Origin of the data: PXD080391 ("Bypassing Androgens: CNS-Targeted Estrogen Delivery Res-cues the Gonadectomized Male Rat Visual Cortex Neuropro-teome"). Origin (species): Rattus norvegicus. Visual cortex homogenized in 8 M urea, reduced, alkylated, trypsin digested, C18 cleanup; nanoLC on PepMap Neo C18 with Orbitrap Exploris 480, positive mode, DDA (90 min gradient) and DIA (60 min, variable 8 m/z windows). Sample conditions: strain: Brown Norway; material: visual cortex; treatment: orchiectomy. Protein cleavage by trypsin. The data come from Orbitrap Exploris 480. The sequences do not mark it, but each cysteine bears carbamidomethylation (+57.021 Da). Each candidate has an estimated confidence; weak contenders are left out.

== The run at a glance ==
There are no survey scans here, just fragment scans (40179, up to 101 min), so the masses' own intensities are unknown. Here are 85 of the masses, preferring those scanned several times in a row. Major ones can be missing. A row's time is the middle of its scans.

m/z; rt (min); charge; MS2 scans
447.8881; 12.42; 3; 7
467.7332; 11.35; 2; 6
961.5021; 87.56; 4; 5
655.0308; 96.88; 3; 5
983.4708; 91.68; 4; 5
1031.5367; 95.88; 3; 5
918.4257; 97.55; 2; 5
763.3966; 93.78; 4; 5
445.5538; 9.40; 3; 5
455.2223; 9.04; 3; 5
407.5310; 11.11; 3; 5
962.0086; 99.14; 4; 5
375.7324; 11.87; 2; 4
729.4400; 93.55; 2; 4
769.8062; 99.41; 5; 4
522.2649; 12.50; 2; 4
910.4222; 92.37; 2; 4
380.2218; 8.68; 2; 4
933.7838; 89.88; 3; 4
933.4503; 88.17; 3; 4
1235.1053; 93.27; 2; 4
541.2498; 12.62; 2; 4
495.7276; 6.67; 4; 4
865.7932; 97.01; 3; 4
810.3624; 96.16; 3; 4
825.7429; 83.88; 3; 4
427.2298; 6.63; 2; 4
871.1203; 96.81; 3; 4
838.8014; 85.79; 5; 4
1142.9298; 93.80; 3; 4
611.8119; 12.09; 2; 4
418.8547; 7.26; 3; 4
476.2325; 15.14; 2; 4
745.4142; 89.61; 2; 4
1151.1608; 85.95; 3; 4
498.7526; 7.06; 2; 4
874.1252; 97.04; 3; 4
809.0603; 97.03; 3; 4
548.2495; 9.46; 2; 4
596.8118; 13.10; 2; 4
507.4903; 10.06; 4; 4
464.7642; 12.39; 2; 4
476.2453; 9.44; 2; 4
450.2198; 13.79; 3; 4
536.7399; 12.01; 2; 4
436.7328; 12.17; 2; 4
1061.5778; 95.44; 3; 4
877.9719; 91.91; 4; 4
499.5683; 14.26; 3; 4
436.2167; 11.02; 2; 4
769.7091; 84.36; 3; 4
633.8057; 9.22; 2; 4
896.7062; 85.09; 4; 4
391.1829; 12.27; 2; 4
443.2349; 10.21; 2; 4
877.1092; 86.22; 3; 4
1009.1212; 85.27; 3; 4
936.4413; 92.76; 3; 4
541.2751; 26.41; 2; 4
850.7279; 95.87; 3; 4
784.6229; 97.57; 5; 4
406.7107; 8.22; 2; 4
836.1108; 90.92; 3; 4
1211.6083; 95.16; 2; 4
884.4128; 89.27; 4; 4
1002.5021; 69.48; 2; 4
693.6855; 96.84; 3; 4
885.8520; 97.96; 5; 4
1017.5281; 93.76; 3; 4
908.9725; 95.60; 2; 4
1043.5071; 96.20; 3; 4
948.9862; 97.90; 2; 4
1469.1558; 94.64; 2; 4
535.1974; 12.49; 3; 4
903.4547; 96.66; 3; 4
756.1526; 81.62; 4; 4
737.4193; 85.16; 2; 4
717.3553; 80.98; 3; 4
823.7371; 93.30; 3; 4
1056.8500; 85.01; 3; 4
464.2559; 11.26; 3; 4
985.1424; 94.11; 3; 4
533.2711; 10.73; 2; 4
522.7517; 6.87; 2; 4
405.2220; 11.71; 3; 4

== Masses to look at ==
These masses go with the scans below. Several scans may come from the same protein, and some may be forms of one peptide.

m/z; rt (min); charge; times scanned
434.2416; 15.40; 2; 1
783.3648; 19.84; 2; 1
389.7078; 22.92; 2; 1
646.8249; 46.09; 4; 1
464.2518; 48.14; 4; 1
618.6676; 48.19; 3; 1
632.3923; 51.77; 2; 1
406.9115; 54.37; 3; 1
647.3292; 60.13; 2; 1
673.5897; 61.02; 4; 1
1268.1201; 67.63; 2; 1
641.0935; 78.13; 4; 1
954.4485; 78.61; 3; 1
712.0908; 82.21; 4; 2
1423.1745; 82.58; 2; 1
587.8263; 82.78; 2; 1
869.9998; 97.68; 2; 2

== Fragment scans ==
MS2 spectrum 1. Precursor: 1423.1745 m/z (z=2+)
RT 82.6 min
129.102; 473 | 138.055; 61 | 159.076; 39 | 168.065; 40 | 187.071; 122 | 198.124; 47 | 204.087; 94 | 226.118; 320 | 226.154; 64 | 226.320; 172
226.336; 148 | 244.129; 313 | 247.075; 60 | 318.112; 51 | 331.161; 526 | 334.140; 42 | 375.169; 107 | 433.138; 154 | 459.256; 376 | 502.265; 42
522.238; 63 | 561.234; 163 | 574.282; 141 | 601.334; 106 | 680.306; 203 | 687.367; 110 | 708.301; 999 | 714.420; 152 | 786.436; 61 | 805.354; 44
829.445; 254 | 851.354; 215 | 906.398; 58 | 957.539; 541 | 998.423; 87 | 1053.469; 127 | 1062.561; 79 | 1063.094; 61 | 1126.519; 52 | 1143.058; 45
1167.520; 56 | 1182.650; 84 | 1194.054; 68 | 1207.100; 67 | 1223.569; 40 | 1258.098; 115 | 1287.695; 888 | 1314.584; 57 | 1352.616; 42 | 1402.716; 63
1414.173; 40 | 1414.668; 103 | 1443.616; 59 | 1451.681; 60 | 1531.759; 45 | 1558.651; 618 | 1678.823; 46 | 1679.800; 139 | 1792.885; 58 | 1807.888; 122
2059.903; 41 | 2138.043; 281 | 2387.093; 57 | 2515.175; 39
Ions assigned: y(3) +PQS = 331.161; y(4) +K = 459.256; y(5) +D = 574.282; y(6) +L = 687.367; y(7) +V = 786.436; y(11) = 1287.695; y(12) +D = 1402.716; y(13) +E = 1531.759; y(14) +F = 1678.823; y(15) +N = 1792.885; y(18) +PTF = 2138.043; y(19)^2+ +F = 1143.058; y(20)^2+ +K = 1207.100; b(2) +GE = 187.071; b(3) +M = 318.112; b(4) +D = 433.138; b(5) +K = 561.234; b(6) +F = 708.301; b(7) +P = 805.354; b(8) +T = 906.398; b(9) +F = 1053.469; b(10) +N = 1167.520; b(11) +F = 1314.584; b(12) +E = 1443.616; b(13) +D = 1558.651; b(17) = 2059.903; b(20) +VLD = 2387.093; b(20)^2+ = 1194.054; b(21) +K = 2515.175; b(21)^2+ = 1258.098; a(2) = 159.076; a(6) = 680.306; p-18^2+ = 1414.173; p-17^2+ = 1414.668; internal PQ-28 = 198.124; internal PQ = 226.118; internal PK = 226.154; internal DK = 244.129; internal MD = 247.075; internal MDK = 375.169; internal PKFE = 502.265; internal MDKF = 522.238; internal PKFEV = 601.334; internal PKFEVL = 714.420
First choice: GEMDKFPTFNFEDPKFEVLDKPQS
Probability: 0.99

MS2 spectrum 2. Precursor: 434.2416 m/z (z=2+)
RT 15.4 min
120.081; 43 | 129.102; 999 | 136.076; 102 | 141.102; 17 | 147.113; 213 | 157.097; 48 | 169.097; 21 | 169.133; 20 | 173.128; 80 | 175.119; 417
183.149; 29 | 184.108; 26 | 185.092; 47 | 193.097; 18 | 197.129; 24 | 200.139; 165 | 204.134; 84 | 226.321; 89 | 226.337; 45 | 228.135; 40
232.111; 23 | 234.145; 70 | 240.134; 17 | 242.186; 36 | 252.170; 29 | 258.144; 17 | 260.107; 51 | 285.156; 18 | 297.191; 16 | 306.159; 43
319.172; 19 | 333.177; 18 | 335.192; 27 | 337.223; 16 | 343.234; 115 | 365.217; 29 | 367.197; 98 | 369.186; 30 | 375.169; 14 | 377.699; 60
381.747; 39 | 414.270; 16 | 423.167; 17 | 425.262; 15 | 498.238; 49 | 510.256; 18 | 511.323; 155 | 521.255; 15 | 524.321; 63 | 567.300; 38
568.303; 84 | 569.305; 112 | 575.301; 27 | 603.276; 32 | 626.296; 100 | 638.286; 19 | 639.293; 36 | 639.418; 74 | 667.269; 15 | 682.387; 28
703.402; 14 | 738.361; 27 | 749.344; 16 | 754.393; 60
Ions assigned: y(1) +K = 147.113; y(2) +G = 204.134; y(3) +Y = 367.197; y(4) +M = 498.238; y(5) +Q = 626.296; y(6) +K = 754.393; y(6)^2+ = 377.699; b(2) +LK = 242.186; y(1)-18 = 129.102; y(6)-17^2+ = 369.186; Y immonium = 136.076
First choice: LKQMYGK
Probability: 0.99
Probable co-eluting peptide: NLKPAPVK, 2+, precursor 433.78. Ions: b(2) = 228.135; y(3) = 343.234; y(4) = 414.270; y(5) = 511.323; b(5) = 524.321; y(6) = 639.418

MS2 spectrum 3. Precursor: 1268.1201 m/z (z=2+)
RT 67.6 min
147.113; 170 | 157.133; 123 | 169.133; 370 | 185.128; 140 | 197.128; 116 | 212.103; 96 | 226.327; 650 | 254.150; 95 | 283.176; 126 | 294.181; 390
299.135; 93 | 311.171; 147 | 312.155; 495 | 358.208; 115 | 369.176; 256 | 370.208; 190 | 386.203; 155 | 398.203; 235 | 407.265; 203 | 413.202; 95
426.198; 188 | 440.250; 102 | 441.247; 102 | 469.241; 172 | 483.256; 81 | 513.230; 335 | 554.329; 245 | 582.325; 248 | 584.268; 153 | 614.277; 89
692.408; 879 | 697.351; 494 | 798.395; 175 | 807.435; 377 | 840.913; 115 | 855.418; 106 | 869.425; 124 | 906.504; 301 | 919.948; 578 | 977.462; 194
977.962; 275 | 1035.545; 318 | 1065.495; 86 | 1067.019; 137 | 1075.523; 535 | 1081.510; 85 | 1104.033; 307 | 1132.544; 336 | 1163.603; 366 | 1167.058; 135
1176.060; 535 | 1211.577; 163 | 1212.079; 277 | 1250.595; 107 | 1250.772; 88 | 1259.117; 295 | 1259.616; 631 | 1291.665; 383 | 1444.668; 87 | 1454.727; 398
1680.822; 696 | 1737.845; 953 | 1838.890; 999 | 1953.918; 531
Ions assigned: y(1) +K = 147.113; y(2) +F = 294.181; y(3) +L = 407.265; y(5) +RE = 692.408; y(6) +D = 807.435; y(7) +V = 906.504; y(8) +E = 1035.545; y(9) +Q = 1163.603; y(10) +Q = 1291.665; y(11) +Y = 1454.727; y(13) +PE = 1680.822; y(13)^2+ = 840.913; y(14) +G = 1737.845; y(14)^2+ = 869.425; y(15) +T = 1838.890; y(15)^2+ = 919.948; y(16) +D = 1953.918; y(16)^2+ = 977.462; y(18)^2+ +PV = 1075.523; y(19)^2+ +G = 1104.033; y(20)^2+ +G = 1132.544; y(21)^2+ +S = 1176.060; y(22)^2+ +A = 1211.577; b(2) +LA = 185.128; b(5) +SGG = 386.203; b(6) +P = 483.256; b(7) +V = 582.325; b(8) +D = 697.351; b(9) +T = 798.395; b(10) +G = 855.418; b(12) +PE = 1081.510; y(18)-17^2+ = 1067.019; y(21)-18^2+ = 1167.058; b(3)-18 = 254.150; b(4)-18 = 311.171; a(2) = 157.133; a(5) = 358.208; a(7) = 554.329; p-18^2+ = 1259.117; p-17^2+ = 1259.616; internal PV-28 = 169.133; internal PV = 197.128; internal GGP = 212.103; internal SGGP = 299.135; internal PVD = 312.155; internal GPVD = 369.176; internal PVDT = 413.202; y(16)^2+ isotope = 977.962; y(22)^2+ isotope = 1212.079
First choice: LASGGPVDTGPEYQQEVDRELFK
Probability: 0.99

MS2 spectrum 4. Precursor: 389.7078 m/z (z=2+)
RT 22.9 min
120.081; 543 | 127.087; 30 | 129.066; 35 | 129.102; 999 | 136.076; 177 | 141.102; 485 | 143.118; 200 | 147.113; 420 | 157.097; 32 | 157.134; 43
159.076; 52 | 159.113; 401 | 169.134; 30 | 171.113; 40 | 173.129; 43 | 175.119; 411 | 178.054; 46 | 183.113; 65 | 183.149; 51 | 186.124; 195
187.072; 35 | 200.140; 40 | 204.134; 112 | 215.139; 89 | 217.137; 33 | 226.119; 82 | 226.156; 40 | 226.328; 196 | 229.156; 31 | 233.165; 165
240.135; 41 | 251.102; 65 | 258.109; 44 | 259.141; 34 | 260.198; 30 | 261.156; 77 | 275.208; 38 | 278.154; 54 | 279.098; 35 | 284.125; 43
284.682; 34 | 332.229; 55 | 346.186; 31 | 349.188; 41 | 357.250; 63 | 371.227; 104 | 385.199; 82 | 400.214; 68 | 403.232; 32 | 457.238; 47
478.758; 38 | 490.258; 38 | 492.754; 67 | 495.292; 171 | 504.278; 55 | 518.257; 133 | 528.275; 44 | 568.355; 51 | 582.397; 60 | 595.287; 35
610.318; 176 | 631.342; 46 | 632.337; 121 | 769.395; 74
Ions assigned: y(1) +K = 147.113; y(4) +AAN = 403.232; y(6) +ID = 631.342; b(2) +FI = 261.156; b(5) +DAA = 518.257; y(1)-18 = 129.102; a(2) = 233.165; F immonium = 120.081
First choice: FIDAANK
Probability: 0.99

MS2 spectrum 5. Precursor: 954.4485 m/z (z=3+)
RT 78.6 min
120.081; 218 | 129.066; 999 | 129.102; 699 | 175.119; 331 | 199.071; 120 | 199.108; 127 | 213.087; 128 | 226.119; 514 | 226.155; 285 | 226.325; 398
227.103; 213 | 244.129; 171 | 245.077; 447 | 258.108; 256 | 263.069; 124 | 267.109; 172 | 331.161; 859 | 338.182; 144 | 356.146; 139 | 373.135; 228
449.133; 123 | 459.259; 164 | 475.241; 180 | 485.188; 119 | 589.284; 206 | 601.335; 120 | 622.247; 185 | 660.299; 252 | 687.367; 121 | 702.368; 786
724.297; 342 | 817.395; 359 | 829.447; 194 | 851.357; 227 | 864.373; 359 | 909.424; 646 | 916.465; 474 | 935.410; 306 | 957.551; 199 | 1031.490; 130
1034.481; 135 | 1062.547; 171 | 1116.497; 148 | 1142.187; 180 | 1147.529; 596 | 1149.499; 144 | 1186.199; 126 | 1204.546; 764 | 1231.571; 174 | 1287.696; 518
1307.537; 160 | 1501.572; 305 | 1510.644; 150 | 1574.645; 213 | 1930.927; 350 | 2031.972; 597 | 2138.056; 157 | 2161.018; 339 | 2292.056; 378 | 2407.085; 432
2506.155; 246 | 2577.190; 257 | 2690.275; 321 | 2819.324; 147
Compared with scan 1, this peptide measures about 15.99 Da heavier. The peaks in common include that scan's y(3), y(4), y(6), y(11) and y(18). Shifted by that mass: that scan's b(4) to 449.133, b(6) to 724.297, b(13) to 1574.645.
Ions assigned: y(3) +PQS = 331.161; y(4) +K = 459.259; y(6) +LD = 687.367; y(9) +FEV = 1062.547; y(11) +PK = 1287.696; y(18) = 2138.056; b(4) = 449.133; b(6) +KF = 724.297; b(13) = 1574.645; b(6)-64 = 660.299; b(13)-64 = 1510.644; F immonium = 120.081
First choice: GEM(+15.99)DKFPTFNFEDPKFEVLDKPQS
Probability: 0.90

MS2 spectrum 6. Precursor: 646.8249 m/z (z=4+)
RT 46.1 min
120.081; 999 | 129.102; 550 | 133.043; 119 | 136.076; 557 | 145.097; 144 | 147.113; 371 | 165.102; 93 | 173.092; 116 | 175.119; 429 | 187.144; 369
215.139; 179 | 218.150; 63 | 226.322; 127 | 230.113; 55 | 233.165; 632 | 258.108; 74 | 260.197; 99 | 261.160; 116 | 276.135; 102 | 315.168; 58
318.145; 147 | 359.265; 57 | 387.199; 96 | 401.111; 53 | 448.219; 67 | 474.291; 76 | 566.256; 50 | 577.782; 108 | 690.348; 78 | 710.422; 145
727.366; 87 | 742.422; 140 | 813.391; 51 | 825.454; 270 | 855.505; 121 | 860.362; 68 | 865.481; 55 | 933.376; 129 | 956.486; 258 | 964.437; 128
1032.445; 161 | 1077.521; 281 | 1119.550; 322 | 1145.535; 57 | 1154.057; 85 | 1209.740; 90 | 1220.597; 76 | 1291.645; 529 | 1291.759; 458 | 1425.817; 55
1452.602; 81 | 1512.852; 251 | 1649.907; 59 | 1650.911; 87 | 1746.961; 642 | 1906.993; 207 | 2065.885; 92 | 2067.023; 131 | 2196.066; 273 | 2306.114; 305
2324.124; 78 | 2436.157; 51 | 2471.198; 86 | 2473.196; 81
Ions assigned: y(1) +R = 175.119; y(3) +PD = 387.199; y(6)^2+ +GGK = 315.168; y(7) +I = 742.422; y(8) +L = 855.505; y(11) +RVV = 1209.740; y(13) +TD = 1425.817; y(14) +S = 1512.852; y(15) +H = 1649.907; y(15)^2+ = 825.454; y(16) +P = 1746.961; y(17) +C = 1906.993; y(18) +C = 2067.023; y(19) +E = 2196.066; y(20) +Q = 2324.124; y(21) +F = 2471.198; b(2) +LF = 261.160; y(20)-18 = 2306.114; y(20)-17^2+ = 1154.057; a(2) = 233.165; internal QE-28 = 230.113; internal QE = 258.108; internal FQ = 276.135; F immonium = 120.081; C(cam) immonium = 133.043; y(15) isotope = 1650.911
First choice: LFQECCPHSTDRVVLIGGKPDR
Probability: 0.99
Probable co-eluting peptide: ATYMDHVDVIK, 2+, precursor 646.32. Ions: y(1) = 147.113; b(2) = 173.092; y(2) = 260.197; y(3) = 359.265; y(4) = 474.291; y(6) = 710.422; b(8) = 933.376; y(8) = 956.486; b(9) = 1032.445; y(9) = 1119.550; b(10) = 1145.535; y(10) = 1220.597

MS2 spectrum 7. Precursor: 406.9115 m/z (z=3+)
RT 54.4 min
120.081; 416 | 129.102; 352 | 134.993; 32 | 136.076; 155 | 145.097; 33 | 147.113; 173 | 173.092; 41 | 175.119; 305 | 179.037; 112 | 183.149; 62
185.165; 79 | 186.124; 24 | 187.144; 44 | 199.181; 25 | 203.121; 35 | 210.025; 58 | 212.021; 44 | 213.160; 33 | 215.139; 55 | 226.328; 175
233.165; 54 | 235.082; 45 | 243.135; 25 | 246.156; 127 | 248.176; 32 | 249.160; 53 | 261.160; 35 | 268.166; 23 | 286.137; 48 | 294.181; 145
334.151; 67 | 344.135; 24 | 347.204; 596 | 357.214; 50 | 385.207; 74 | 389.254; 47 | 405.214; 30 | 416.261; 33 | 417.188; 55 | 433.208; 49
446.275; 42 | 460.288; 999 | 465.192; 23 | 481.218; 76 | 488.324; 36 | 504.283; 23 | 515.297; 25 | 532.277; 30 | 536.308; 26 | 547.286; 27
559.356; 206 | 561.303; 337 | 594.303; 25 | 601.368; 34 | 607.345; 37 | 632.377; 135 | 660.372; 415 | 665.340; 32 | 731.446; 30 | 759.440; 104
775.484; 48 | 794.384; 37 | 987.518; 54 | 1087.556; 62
Ions assigned: y(1) +R = 175.119; y(2) +A = 246.156; y(3) +T = 347.204; y(4) +L = 460.288; y(5) +V = 559.356; b(3) +KFL = 389.254; b(4) +G = 446.275; b(5) +D = 561.303; b(6) +V = 660.372; b(7) +V = 759.440; b(3)-18^2+ = 186.124; a(2) = 248.176; a(6) = 632.377; a(7) = 731.446; internal TA-28 = 145.097; internal TA = 173.092; internal VL-28 = 185.165; internal LT-28 = 187.144; internal VL = 213.160; internal LT = 215.139; internal FL-28 = 233.165; internal FL = 261.160; internal LGDV = 385.207; internal FLGD = 433.208; F immonium = 120.081
First choice: KFLGDVVLTAR
Probability: 0.99

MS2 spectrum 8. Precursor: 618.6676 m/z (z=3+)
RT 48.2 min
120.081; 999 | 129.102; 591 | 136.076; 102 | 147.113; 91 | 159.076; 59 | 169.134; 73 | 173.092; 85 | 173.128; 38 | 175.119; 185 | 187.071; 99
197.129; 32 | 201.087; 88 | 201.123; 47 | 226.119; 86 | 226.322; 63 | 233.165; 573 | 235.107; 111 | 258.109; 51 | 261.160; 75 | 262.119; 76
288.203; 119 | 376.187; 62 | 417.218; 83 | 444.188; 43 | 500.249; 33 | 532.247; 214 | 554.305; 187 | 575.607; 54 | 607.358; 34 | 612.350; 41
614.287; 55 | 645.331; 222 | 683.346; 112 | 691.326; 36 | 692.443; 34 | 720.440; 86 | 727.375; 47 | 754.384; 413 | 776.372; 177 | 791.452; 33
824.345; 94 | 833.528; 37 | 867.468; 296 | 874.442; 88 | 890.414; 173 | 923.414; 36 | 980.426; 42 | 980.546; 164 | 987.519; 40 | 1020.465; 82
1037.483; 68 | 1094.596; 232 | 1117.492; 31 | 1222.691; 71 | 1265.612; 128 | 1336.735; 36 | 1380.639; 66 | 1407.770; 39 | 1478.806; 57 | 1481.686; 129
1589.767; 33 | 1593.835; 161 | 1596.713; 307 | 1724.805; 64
Relative to scan 4, this peptide measures about 1075.58 Da heavier. Shared peaks include scan 4's b(2). Moved by the same mass: that scan's y(1) to 1222.691 (y(10) here), y(4) to 1478.806 (y(13) here).
Ions assigned: y(1) +R = 175.119; y(2) +I = 288.203; y(4) +HE = 554.305; y(5) +E = 683.346; y(6) +A = 754.384; y(7) +I = 867.468; y(8) +I = 980.546; y(9) +N = 1094.596; y(10) +K = 1222.691; y(11) +N = 1336.735; y(12) +A = 1407.770; y(13) +A = 1478.806; y(14) +D = 1593.835; b(2) +FI = 261.160; b(3) +D = 376.187; b(8) = 874.442; b(9) +I = 987.519; b(5)-18 = 500.249; b(6)-18 = 614.287; a(2) = 233.165; internal DA-28 = 159.076; internal AE-28 = 173.092; internal DA = 187.071; internal AE = 201.087; internal DAA = 258.109; F immonium = 120.081
First choice: FIDAANKNIIAEHEIR
Probability: 0.99
Probable co-eluting peptide: MKDTDSEEEIREAFR, 3+, precursor 619.29. Ions: y(6) = 791.452; y(10) = 1265.612; y(11) = 1380.639; y(12) = 1481.686; y(13) = 1596.713; y(14) = 1724.805

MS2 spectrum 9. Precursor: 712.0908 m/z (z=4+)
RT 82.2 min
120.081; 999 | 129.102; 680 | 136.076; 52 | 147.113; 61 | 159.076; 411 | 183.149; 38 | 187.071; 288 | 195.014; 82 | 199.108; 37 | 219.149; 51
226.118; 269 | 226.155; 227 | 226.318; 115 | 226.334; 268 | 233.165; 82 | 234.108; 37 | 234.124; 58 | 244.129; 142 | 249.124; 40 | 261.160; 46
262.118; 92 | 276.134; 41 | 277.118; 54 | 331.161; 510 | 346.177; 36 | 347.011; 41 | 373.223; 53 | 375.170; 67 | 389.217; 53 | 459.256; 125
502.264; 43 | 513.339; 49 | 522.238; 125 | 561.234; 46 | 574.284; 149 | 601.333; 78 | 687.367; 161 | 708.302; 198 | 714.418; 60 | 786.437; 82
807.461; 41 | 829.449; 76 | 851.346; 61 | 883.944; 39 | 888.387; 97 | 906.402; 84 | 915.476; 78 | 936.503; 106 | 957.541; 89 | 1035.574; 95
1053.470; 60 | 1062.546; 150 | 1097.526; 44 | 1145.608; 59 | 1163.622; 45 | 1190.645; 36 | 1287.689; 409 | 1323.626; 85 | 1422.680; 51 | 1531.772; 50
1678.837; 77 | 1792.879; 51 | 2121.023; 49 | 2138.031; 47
The same neutral mass as scan 1, in a different charge state and at about the same time. The peaks in common include that scan's y(5), y(6), y(7), y(11), y(13), y(14), y(15) and y(18).
Ions assigned: y(2) +QS = 234.108; y(3) +P = 331.161; y(4) +K = 459.256; y(5) +D = 574.284; y(6) +L = 687.367; y(7) +V = 786.437; y(8) +E = 915.476; y(9) +F = 1062.546; y(10) +K = 1190.645; y(11) +P = 1287.689; y(13) +ED = 1531.772; y(14) +F = 1678.837; y(15) +N = 1792.879; y(18) +PTF = 2138.031; b(2) +GE = 187.071; b(5) +MDK = 561.234; b(6) +F = 708.302; b(8) +PT = 906.402; b(9) +F = 1053.470; y(18)-17 = 2121.023; b(8)-18 = 888.387; a(2) = 159.076; internal PT = 199.108; internal PQ = 226.118; internal PK = 226.155; internal FN-28 = 234.124; internal DK = 244.129; internal TF = 249.124; internal FN = 262.118; internal FE = 277.118; internal FPT = 346.177; internal KFP = 373.223; internal MDK = 375.170; internal PKFE = 502.264; internal MDKF = 522.238; internal PKFEV = 601.333; internal PKFEVL = 714.418; F immonium = 120.081
First choice: GEMDKFPTFNFEDPKFEVLDKPQS
Probability: 0.99

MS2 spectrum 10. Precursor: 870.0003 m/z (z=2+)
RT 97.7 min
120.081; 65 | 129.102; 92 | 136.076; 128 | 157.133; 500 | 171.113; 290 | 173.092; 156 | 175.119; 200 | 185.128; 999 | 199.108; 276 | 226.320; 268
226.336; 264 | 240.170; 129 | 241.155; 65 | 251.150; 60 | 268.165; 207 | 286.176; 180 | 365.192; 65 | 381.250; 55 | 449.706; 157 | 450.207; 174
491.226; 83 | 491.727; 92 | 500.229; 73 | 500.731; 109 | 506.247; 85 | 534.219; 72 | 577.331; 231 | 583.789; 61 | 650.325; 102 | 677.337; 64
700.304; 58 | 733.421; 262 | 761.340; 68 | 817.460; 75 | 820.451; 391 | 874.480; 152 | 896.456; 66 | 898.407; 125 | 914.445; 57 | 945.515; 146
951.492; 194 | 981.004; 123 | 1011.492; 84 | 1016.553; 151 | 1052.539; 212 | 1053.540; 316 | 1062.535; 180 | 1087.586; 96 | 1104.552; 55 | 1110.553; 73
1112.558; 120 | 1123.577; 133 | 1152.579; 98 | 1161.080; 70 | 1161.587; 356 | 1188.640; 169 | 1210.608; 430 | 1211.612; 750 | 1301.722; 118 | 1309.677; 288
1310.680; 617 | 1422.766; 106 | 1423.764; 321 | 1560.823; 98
Ions assigned: y(1) +R = 175.119; y(7) = 817.460; y(8) +G = 874.480; y(9) +A = 945.515; y(10) +A = 1016.553; y(11) +A = 1087.586; y(12) +T = 1188.640; y(13) +L = 1301.722; b(2) +VA = 171.113; b(3) +P = 268.165; a(3) = 240.170; F immonium = 120.081
First choice: VAPGILTAAAGPVADLFR
Probability: 0.98
Probable co-eluting peptide: LATPTYGDLNHLVSATMSGVTTSLR, 3+, precursor 869.11. Ions: b(2) = 185.128; b(3) = 286.176; y(5) = 577.331; y(7) = 733.421; y(8) = 820.451; y(9) = 951.492; y(10) = 1052.539; y(11) = 1123.577; y(12) = 1210.608; y(13) = 1309.677; y(14) = 1422.766

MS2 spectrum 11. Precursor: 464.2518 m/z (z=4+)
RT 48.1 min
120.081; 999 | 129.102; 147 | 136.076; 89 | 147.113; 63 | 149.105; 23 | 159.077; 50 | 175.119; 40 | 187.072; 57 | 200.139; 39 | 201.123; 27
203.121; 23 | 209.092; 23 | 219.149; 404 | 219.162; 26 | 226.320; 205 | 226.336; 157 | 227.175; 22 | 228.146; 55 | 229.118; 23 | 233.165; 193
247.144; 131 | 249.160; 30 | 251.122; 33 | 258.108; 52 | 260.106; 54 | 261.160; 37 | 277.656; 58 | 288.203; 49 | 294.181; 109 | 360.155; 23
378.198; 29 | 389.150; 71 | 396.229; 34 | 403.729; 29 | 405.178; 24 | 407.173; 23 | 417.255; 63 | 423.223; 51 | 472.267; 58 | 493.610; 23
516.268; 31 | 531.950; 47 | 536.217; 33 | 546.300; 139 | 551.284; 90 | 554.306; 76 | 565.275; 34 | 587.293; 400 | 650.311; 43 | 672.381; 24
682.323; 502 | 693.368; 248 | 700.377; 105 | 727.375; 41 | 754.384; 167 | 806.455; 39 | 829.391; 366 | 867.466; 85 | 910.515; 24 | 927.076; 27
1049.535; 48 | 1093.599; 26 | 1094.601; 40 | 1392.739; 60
Same neutral mass as scan 8, in a different charge state and at about the same time. The peaks in common include scan 8's b(2), y(1), y(2), y(4), y(6), y(7) and y(9).
Ions assigned: y(1) +R = 175.119; y(2) +I = 288.203; y(4) +HE = 554.306; y(4)^2+ = 277.656; y(6) +AE = 754.384; y(7) +I = 867.466; y(9) +NI = 1094.601; y(13)^3+ = 493.610; y(14)^3+ +D = 531.950; b(2) +FI = 261.160; a(2) = 233.165; internal DAA = 258.108; F immonium = 120.081
First choice: FIDAANKNIIAEHEIR
Probability: 0.99
Probable co-eluting peptide: RAPFDLFENRK, 3+, precursor 464.92. Ions: y(1) = 147.113; b(2) = 228.146; y(3) = 417.255; b(4) = 472.267; y(4) = 546.300; b(5) = 587.293; y(5) = 693.368; b(6) = 700.377; y(6) = 806.455

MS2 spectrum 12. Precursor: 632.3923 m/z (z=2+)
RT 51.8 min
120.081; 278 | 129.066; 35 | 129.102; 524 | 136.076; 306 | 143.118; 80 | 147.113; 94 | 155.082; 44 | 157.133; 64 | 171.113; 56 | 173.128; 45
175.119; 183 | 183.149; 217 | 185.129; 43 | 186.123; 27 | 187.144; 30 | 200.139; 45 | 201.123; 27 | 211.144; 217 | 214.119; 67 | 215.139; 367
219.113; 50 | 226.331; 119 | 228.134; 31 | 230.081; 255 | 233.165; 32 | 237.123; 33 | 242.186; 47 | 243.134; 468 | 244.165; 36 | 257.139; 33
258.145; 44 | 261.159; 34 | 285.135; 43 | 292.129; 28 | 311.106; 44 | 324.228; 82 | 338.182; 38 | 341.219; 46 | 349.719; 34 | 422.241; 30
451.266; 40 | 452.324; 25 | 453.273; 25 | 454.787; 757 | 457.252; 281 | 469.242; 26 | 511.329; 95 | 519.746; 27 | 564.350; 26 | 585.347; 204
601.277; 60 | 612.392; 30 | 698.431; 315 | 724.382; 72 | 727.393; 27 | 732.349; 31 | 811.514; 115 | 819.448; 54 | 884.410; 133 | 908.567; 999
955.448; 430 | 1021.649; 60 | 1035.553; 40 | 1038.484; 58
Ions assigned: y(1) +R = 175.119; y(4) +PQG = 457.252; y(5) +K = 585.347; y(6) +I = 698.431; y(6)^2+ = 349.719; y(7) +I = 811.514; y(8) +P = 908.567; y(8)^2+ = 454.787; y(9) +L = 1021.649; y(9)^2+ = 511.329; b(2) +EL = 243.134; b(4) +LP = 453.273; a(2) = 215.139; internal LP-28 = 183.149; internal LP = 211.144; internal IK = 242.186; internal LLP = 324.228; internal PIIK = 452.324
First choice: ELLPIIKPQGR
Probability: 0.99
Probable co-eluting peptide: YM(+15.99)ACCLLYR, 2+, precursor 633.28. Ions: b(2) = 311.106; y(2) = 338.182; y(3) = 451.266; y(4) = 564.350; y(5) = 724.382; y(6) = 884.410; y(7) = 955.448

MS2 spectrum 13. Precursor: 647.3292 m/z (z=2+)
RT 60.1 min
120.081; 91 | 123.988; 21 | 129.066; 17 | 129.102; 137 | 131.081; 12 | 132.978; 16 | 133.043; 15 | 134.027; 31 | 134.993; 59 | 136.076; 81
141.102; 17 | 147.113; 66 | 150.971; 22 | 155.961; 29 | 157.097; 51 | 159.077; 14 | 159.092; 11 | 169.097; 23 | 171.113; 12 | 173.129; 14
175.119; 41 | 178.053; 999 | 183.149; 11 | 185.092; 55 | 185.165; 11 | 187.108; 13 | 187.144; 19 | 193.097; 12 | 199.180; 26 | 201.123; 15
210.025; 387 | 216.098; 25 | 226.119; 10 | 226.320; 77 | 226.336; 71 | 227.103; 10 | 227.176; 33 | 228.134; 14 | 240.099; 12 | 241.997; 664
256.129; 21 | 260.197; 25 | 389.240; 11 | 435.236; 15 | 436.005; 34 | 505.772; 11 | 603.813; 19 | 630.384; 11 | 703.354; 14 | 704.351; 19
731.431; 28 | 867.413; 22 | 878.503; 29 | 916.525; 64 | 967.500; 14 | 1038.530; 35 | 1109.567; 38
Ions assigned: y(1) +K = 147.113; y(2) +L = 260.197; y(3) +E = 389.240; y(5) +LQ = 630.384; y(6) +T = 731.431; y(7) +F = 878.503; y(8) +C = 1038.530; y(9) +A = 1109.567; y(10)^2+ +P = 603.813; b(2) +SP = 185.092; b(3) +A = 256.129; y(1)-18 = 129.102; a(2) = 157.097; a(3) = 228.134; F immonium = 120.081; C(cam) immonium = 133.043
First choice: SPACFTLQELK
Probability: 0.90

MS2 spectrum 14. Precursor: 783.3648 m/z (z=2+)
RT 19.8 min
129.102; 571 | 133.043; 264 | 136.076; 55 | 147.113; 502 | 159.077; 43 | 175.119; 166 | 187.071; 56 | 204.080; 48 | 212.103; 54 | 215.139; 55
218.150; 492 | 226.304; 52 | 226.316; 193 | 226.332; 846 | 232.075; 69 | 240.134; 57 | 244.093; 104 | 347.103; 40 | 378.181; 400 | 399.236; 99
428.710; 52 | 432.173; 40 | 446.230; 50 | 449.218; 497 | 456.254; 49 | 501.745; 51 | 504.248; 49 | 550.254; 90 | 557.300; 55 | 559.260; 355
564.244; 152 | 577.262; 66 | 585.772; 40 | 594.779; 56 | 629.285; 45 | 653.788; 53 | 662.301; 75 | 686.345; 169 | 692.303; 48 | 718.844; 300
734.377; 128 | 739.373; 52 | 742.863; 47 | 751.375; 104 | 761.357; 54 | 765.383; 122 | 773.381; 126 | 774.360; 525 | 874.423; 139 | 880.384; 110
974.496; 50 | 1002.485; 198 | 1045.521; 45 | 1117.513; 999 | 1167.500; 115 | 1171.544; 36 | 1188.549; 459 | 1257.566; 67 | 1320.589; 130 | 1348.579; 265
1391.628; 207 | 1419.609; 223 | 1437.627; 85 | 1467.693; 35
Ions assigned: y(1) +K = 147.113; y(2) +A = 218.150; y(3) +C = 378.181; y(4) +A = 449.218; y(5) +D = 564.244; y(6) +Q = 692.303; y(8) +ST = 880.384; y(11) +GTE = 1167.500; y(12)^2+ +R = 662.301; y(13)^2+ +L = 718.844; b(3) +ELR = 399.236; b(4) +G = 456.254; b(5) +T = 557.300; b(6) +E = 686.345; b(7) +S = 773.381; b(8) +T = 874.423; b(9) +Q = 1002.485; b(9)^2+ = 501.745; b(10) +D = 1117.513; b(10)^2+ = 559.260; b(11) +A = 1188.549; b(11)^2+ = 594.779; b(12) +C = 1348.579; b(13) +A = 1419.609; y(1)-18 = 129.102; y(12)-17^2+ = 653.788; b(8)-18^2+ = 428.710; b(10)-18^2+ = 550.254; b(11)-18^2+ = 585.772; a(2) = 215.139; a(9) = 974.496; a(12) = 1320.589; a(13) = 1391.628; p-18^2+ = 774.360; internal GT = 159.077; internal DA = 187.071; internal AC-28 = 204.080; internal AC = 232.075; internal QD = 244.093; internal DAC = 347.103; internal STQD = 432.173; C(cam) immonium = 133.043
First choice: ELRGTESTQDACAK
Probability: 0.99

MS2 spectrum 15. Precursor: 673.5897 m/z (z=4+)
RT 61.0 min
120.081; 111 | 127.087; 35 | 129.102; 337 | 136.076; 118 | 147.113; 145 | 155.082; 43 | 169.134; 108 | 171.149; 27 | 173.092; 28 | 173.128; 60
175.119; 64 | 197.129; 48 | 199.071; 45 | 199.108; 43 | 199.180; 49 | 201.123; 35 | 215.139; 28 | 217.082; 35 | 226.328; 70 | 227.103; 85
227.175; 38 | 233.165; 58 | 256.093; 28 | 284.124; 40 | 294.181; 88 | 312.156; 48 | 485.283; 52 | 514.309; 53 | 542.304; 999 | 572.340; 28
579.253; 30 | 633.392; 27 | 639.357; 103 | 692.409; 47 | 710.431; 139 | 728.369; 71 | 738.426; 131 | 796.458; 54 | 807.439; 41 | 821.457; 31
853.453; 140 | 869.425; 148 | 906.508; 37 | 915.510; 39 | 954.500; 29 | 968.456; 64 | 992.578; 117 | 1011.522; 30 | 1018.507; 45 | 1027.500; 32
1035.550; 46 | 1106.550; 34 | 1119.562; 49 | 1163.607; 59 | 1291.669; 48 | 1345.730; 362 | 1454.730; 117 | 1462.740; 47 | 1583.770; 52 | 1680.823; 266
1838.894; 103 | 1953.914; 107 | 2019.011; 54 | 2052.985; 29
Relative to scan 3, this peptide measures about 156.10 Da heavier. Recurring here: that scan's y(8), y(9), y(10), y(11), y(13), y(14)^2+, y(15) and y(16). Shifted by that mass: that scan's b(5) to 542.304 (b(6) here), b(6) to 639.357 (b(7) here), b(7) to 738.426 (b(8) here), b(8) to 853.453 (b(9) here), b(9) to 954.500 (b(10) here).
Ions assigned: y(1) +K = 147.113; y(2) +F = 294.181; y(5) +REL = 692.409; y(6) +D = 807.439; y(7) +V = 906.508; y(8) +E = 1035.550; y(9) +Q = 1163.607; y(10) +Q = 1291.669; y(11) +Y = 1454.730; y(12) +E = 1583.770; y(13) +P = 1680.823; y(14)^2+ +G = 869.425; y(15) +T = 1838.894; y(16) +D = 1953.914; y(17) +V = 2052.985; b(5) = 485.283; b(6) +G = 542.304; b(7) +P = 639.357; b(8) +V = 738.426; b(9) +D = 853.453; b(10) +T = 954.500; b(11) +G = 1011.522; y(1)-18 = 129.102; y(16)-18^2+ = 968.456; b(2)-17^2+ = 127.087; a(6) = 514.309; a(8) = 710.431; internal GP = 155.082; internal PV-28 = 169.134; internal PV = 197.129; internal DT-18 = 199.071; internal PE-28 = 199.108; internal DT = 217.082; internal PE = 227.103; internal GPE = 284.124; internal PVD = 312.156; F immonium = 120.081; Y immonium = 136.076
First choice: RLASGGPVDTGPEYQQEVDRELFK
Probability: 0.99

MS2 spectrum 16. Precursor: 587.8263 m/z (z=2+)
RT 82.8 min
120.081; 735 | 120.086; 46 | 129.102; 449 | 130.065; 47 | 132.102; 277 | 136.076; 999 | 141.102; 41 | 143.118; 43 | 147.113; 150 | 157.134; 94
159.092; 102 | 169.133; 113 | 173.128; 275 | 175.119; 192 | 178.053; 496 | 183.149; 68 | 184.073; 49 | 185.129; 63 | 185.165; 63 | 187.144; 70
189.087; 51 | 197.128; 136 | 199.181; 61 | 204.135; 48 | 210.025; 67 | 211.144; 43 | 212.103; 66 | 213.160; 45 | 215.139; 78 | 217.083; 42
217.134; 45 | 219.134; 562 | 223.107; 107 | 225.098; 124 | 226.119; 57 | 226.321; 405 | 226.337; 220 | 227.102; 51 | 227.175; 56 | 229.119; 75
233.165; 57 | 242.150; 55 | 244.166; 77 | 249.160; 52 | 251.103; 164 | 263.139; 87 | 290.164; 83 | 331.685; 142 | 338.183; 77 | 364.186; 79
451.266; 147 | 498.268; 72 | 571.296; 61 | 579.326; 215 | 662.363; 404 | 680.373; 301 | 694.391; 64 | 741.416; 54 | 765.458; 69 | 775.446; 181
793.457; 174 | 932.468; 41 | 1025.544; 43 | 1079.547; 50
Ions assigned: y(1) +I = 132.102; y(2) +S = 219.134; b(2) +HS = 225.098; b(3) +L = 338.183; b(4) +L = 451.266; b(5) +Q = 579.326; b(5)^2+ = 290.164; b(6) +T = 680.373; b(7) +L = 793.457; y(3)-18 = 364.186; b(6)-18 = 662.363; b(6)-18^2+ = 331.685; b(7)-18 = 775.446; b(9)-18 = 1025.544; a(7) = 765.458; internal TL-28 = 187.144; internal TL-18 = 197.128; internal LL-28 = 199.181; internal TL = 215.139; internal YS-28 = 223.107; internal LL = 227.175; internal LQ = 242.150; internal YS = 251.103; Y immonium = 136.076
First choice: HSLLQTLYSI
Probability: 0.99

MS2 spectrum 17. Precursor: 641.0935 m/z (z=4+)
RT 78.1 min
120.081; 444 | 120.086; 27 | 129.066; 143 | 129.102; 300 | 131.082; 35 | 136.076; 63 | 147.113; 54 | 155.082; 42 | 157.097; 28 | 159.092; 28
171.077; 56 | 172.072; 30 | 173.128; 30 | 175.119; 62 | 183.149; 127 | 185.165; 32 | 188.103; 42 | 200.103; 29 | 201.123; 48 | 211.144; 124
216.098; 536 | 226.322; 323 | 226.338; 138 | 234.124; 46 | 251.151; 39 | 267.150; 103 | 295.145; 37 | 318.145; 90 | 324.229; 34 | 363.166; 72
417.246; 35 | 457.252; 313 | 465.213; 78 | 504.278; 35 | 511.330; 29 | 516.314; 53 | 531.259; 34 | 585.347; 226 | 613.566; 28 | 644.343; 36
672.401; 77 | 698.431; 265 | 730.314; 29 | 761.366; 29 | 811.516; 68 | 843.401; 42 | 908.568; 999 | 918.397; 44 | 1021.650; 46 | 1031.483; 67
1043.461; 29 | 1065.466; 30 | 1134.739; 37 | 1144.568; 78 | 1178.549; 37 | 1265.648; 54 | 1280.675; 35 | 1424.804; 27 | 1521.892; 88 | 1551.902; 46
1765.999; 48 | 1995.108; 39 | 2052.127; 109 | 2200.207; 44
Against scan 12, this peptide measures about 1297.57 Da heavier. Recurring here: scan 12's y(1), y(4), y(5), y(6), y(7), y(8), y(9) and y(9)^2+.
Ions assigned: y(1) +R = 175.119; y(4) +PQG = 457.252; y(5) +K = 585.347; y(6) +I = 698.431; y(7) +I = 811.516; y(8) +P = 908.568; y(9) +L = 1021.650; y(9)^2+ = 511.330; y(10) +L = 1134.739; y(13) +CKE = 1551.902; y(15) +DV = 1765.999; y(17) +TQ = 1995.108; y(18) +G = 2052.127; b(2) +TN = 216.098; b(3) +F = 363.166; a(2) = 188.103; internal LP-28 = 183.149; internal LP = 211.144; internal FF-28 = 267.150; internal FF = 295.145; internal LLP = 324.229; internal CKEL = 531.259; F immonium = 120.081
First choice: TNFFGTQDVCKELLPIIKPQGR
Probability: 0.99

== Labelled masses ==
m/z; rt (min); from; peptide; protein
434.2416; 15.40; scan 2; LKQMYGK; Atp5pf
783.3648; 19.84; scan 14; ELRGTESTQDACAK; Anks1b
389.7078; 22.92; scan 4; FIDAANK; Anks1b
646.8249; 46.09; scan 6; LFQECCPHSTDRVVLIGGKPDR; Hnrnpk
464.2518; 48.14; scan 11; FIDAANKNIIAEHEIR; Anks1b
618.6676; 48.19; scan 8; FIDAANKNIIAEHEIR; Anks1b
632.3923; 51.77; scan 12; ELLPIIKPQGR; Cbr1
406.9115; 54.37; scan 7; KFLGDVVLTAR; Cbr1
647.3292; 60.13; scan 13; SPACFTLQELK; Rangap1
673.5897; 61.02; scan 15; RLASGGPVDTGPEYQQEVDRELFK; Atp5pf
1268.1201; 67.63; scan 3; LASGGPVDTGPEYQQEVDRELFK; Atp5pf
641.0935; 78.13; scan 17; TNFFGTQDVCKELLPIIKPQGR; Cbr1
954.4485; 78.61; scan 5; GEM(+15.99)DKFPTFNFEDPKFEVLDKPQS; Atp5pf
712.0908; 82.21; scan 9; GEMDKFPTFNFEDPKFEVLDKPQS; Atp5pf
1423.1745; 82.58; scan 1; GEMDKFPTFNFEDPKFEVLDKPQS; Atp5pf
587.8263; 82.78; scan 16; HSLLQTLYSI; Rangap1
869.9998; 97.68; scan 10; VAPGILTAAAGPVADLFR; Reps2

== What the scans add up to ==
- Scans 1, 2, 3, 5, 9 and 15: 4 peptides of ATP synthase peripheral stalk subunit F6, mitochondrial (Atp5pf, P21571). These scans cover residues 54-108 of its 108 residues.
- Scans 4, 8, 11 and 14: 3 peptides of Ankyrin repeat and sterile alpha motif domain-containing protein 1B (Anks1b, P0C6S7). These scans cover residues 1074-1087 and 1116-1131 of its 1260 residues.
- Scans 7, 12 and 17: 3 peptides of Carbonyl reductase [NADPH] 1 (Cbr1, P47727). These scans cover residues 28-38 and 113-134 of its 277 residues.
- Scans 13 and 16: 2 peptides of Ran GTPase-activating protein 1 (Rangap1, A0A0G2K5R3). These scans cover residues 186-196 and 625-634 of its 634 residues.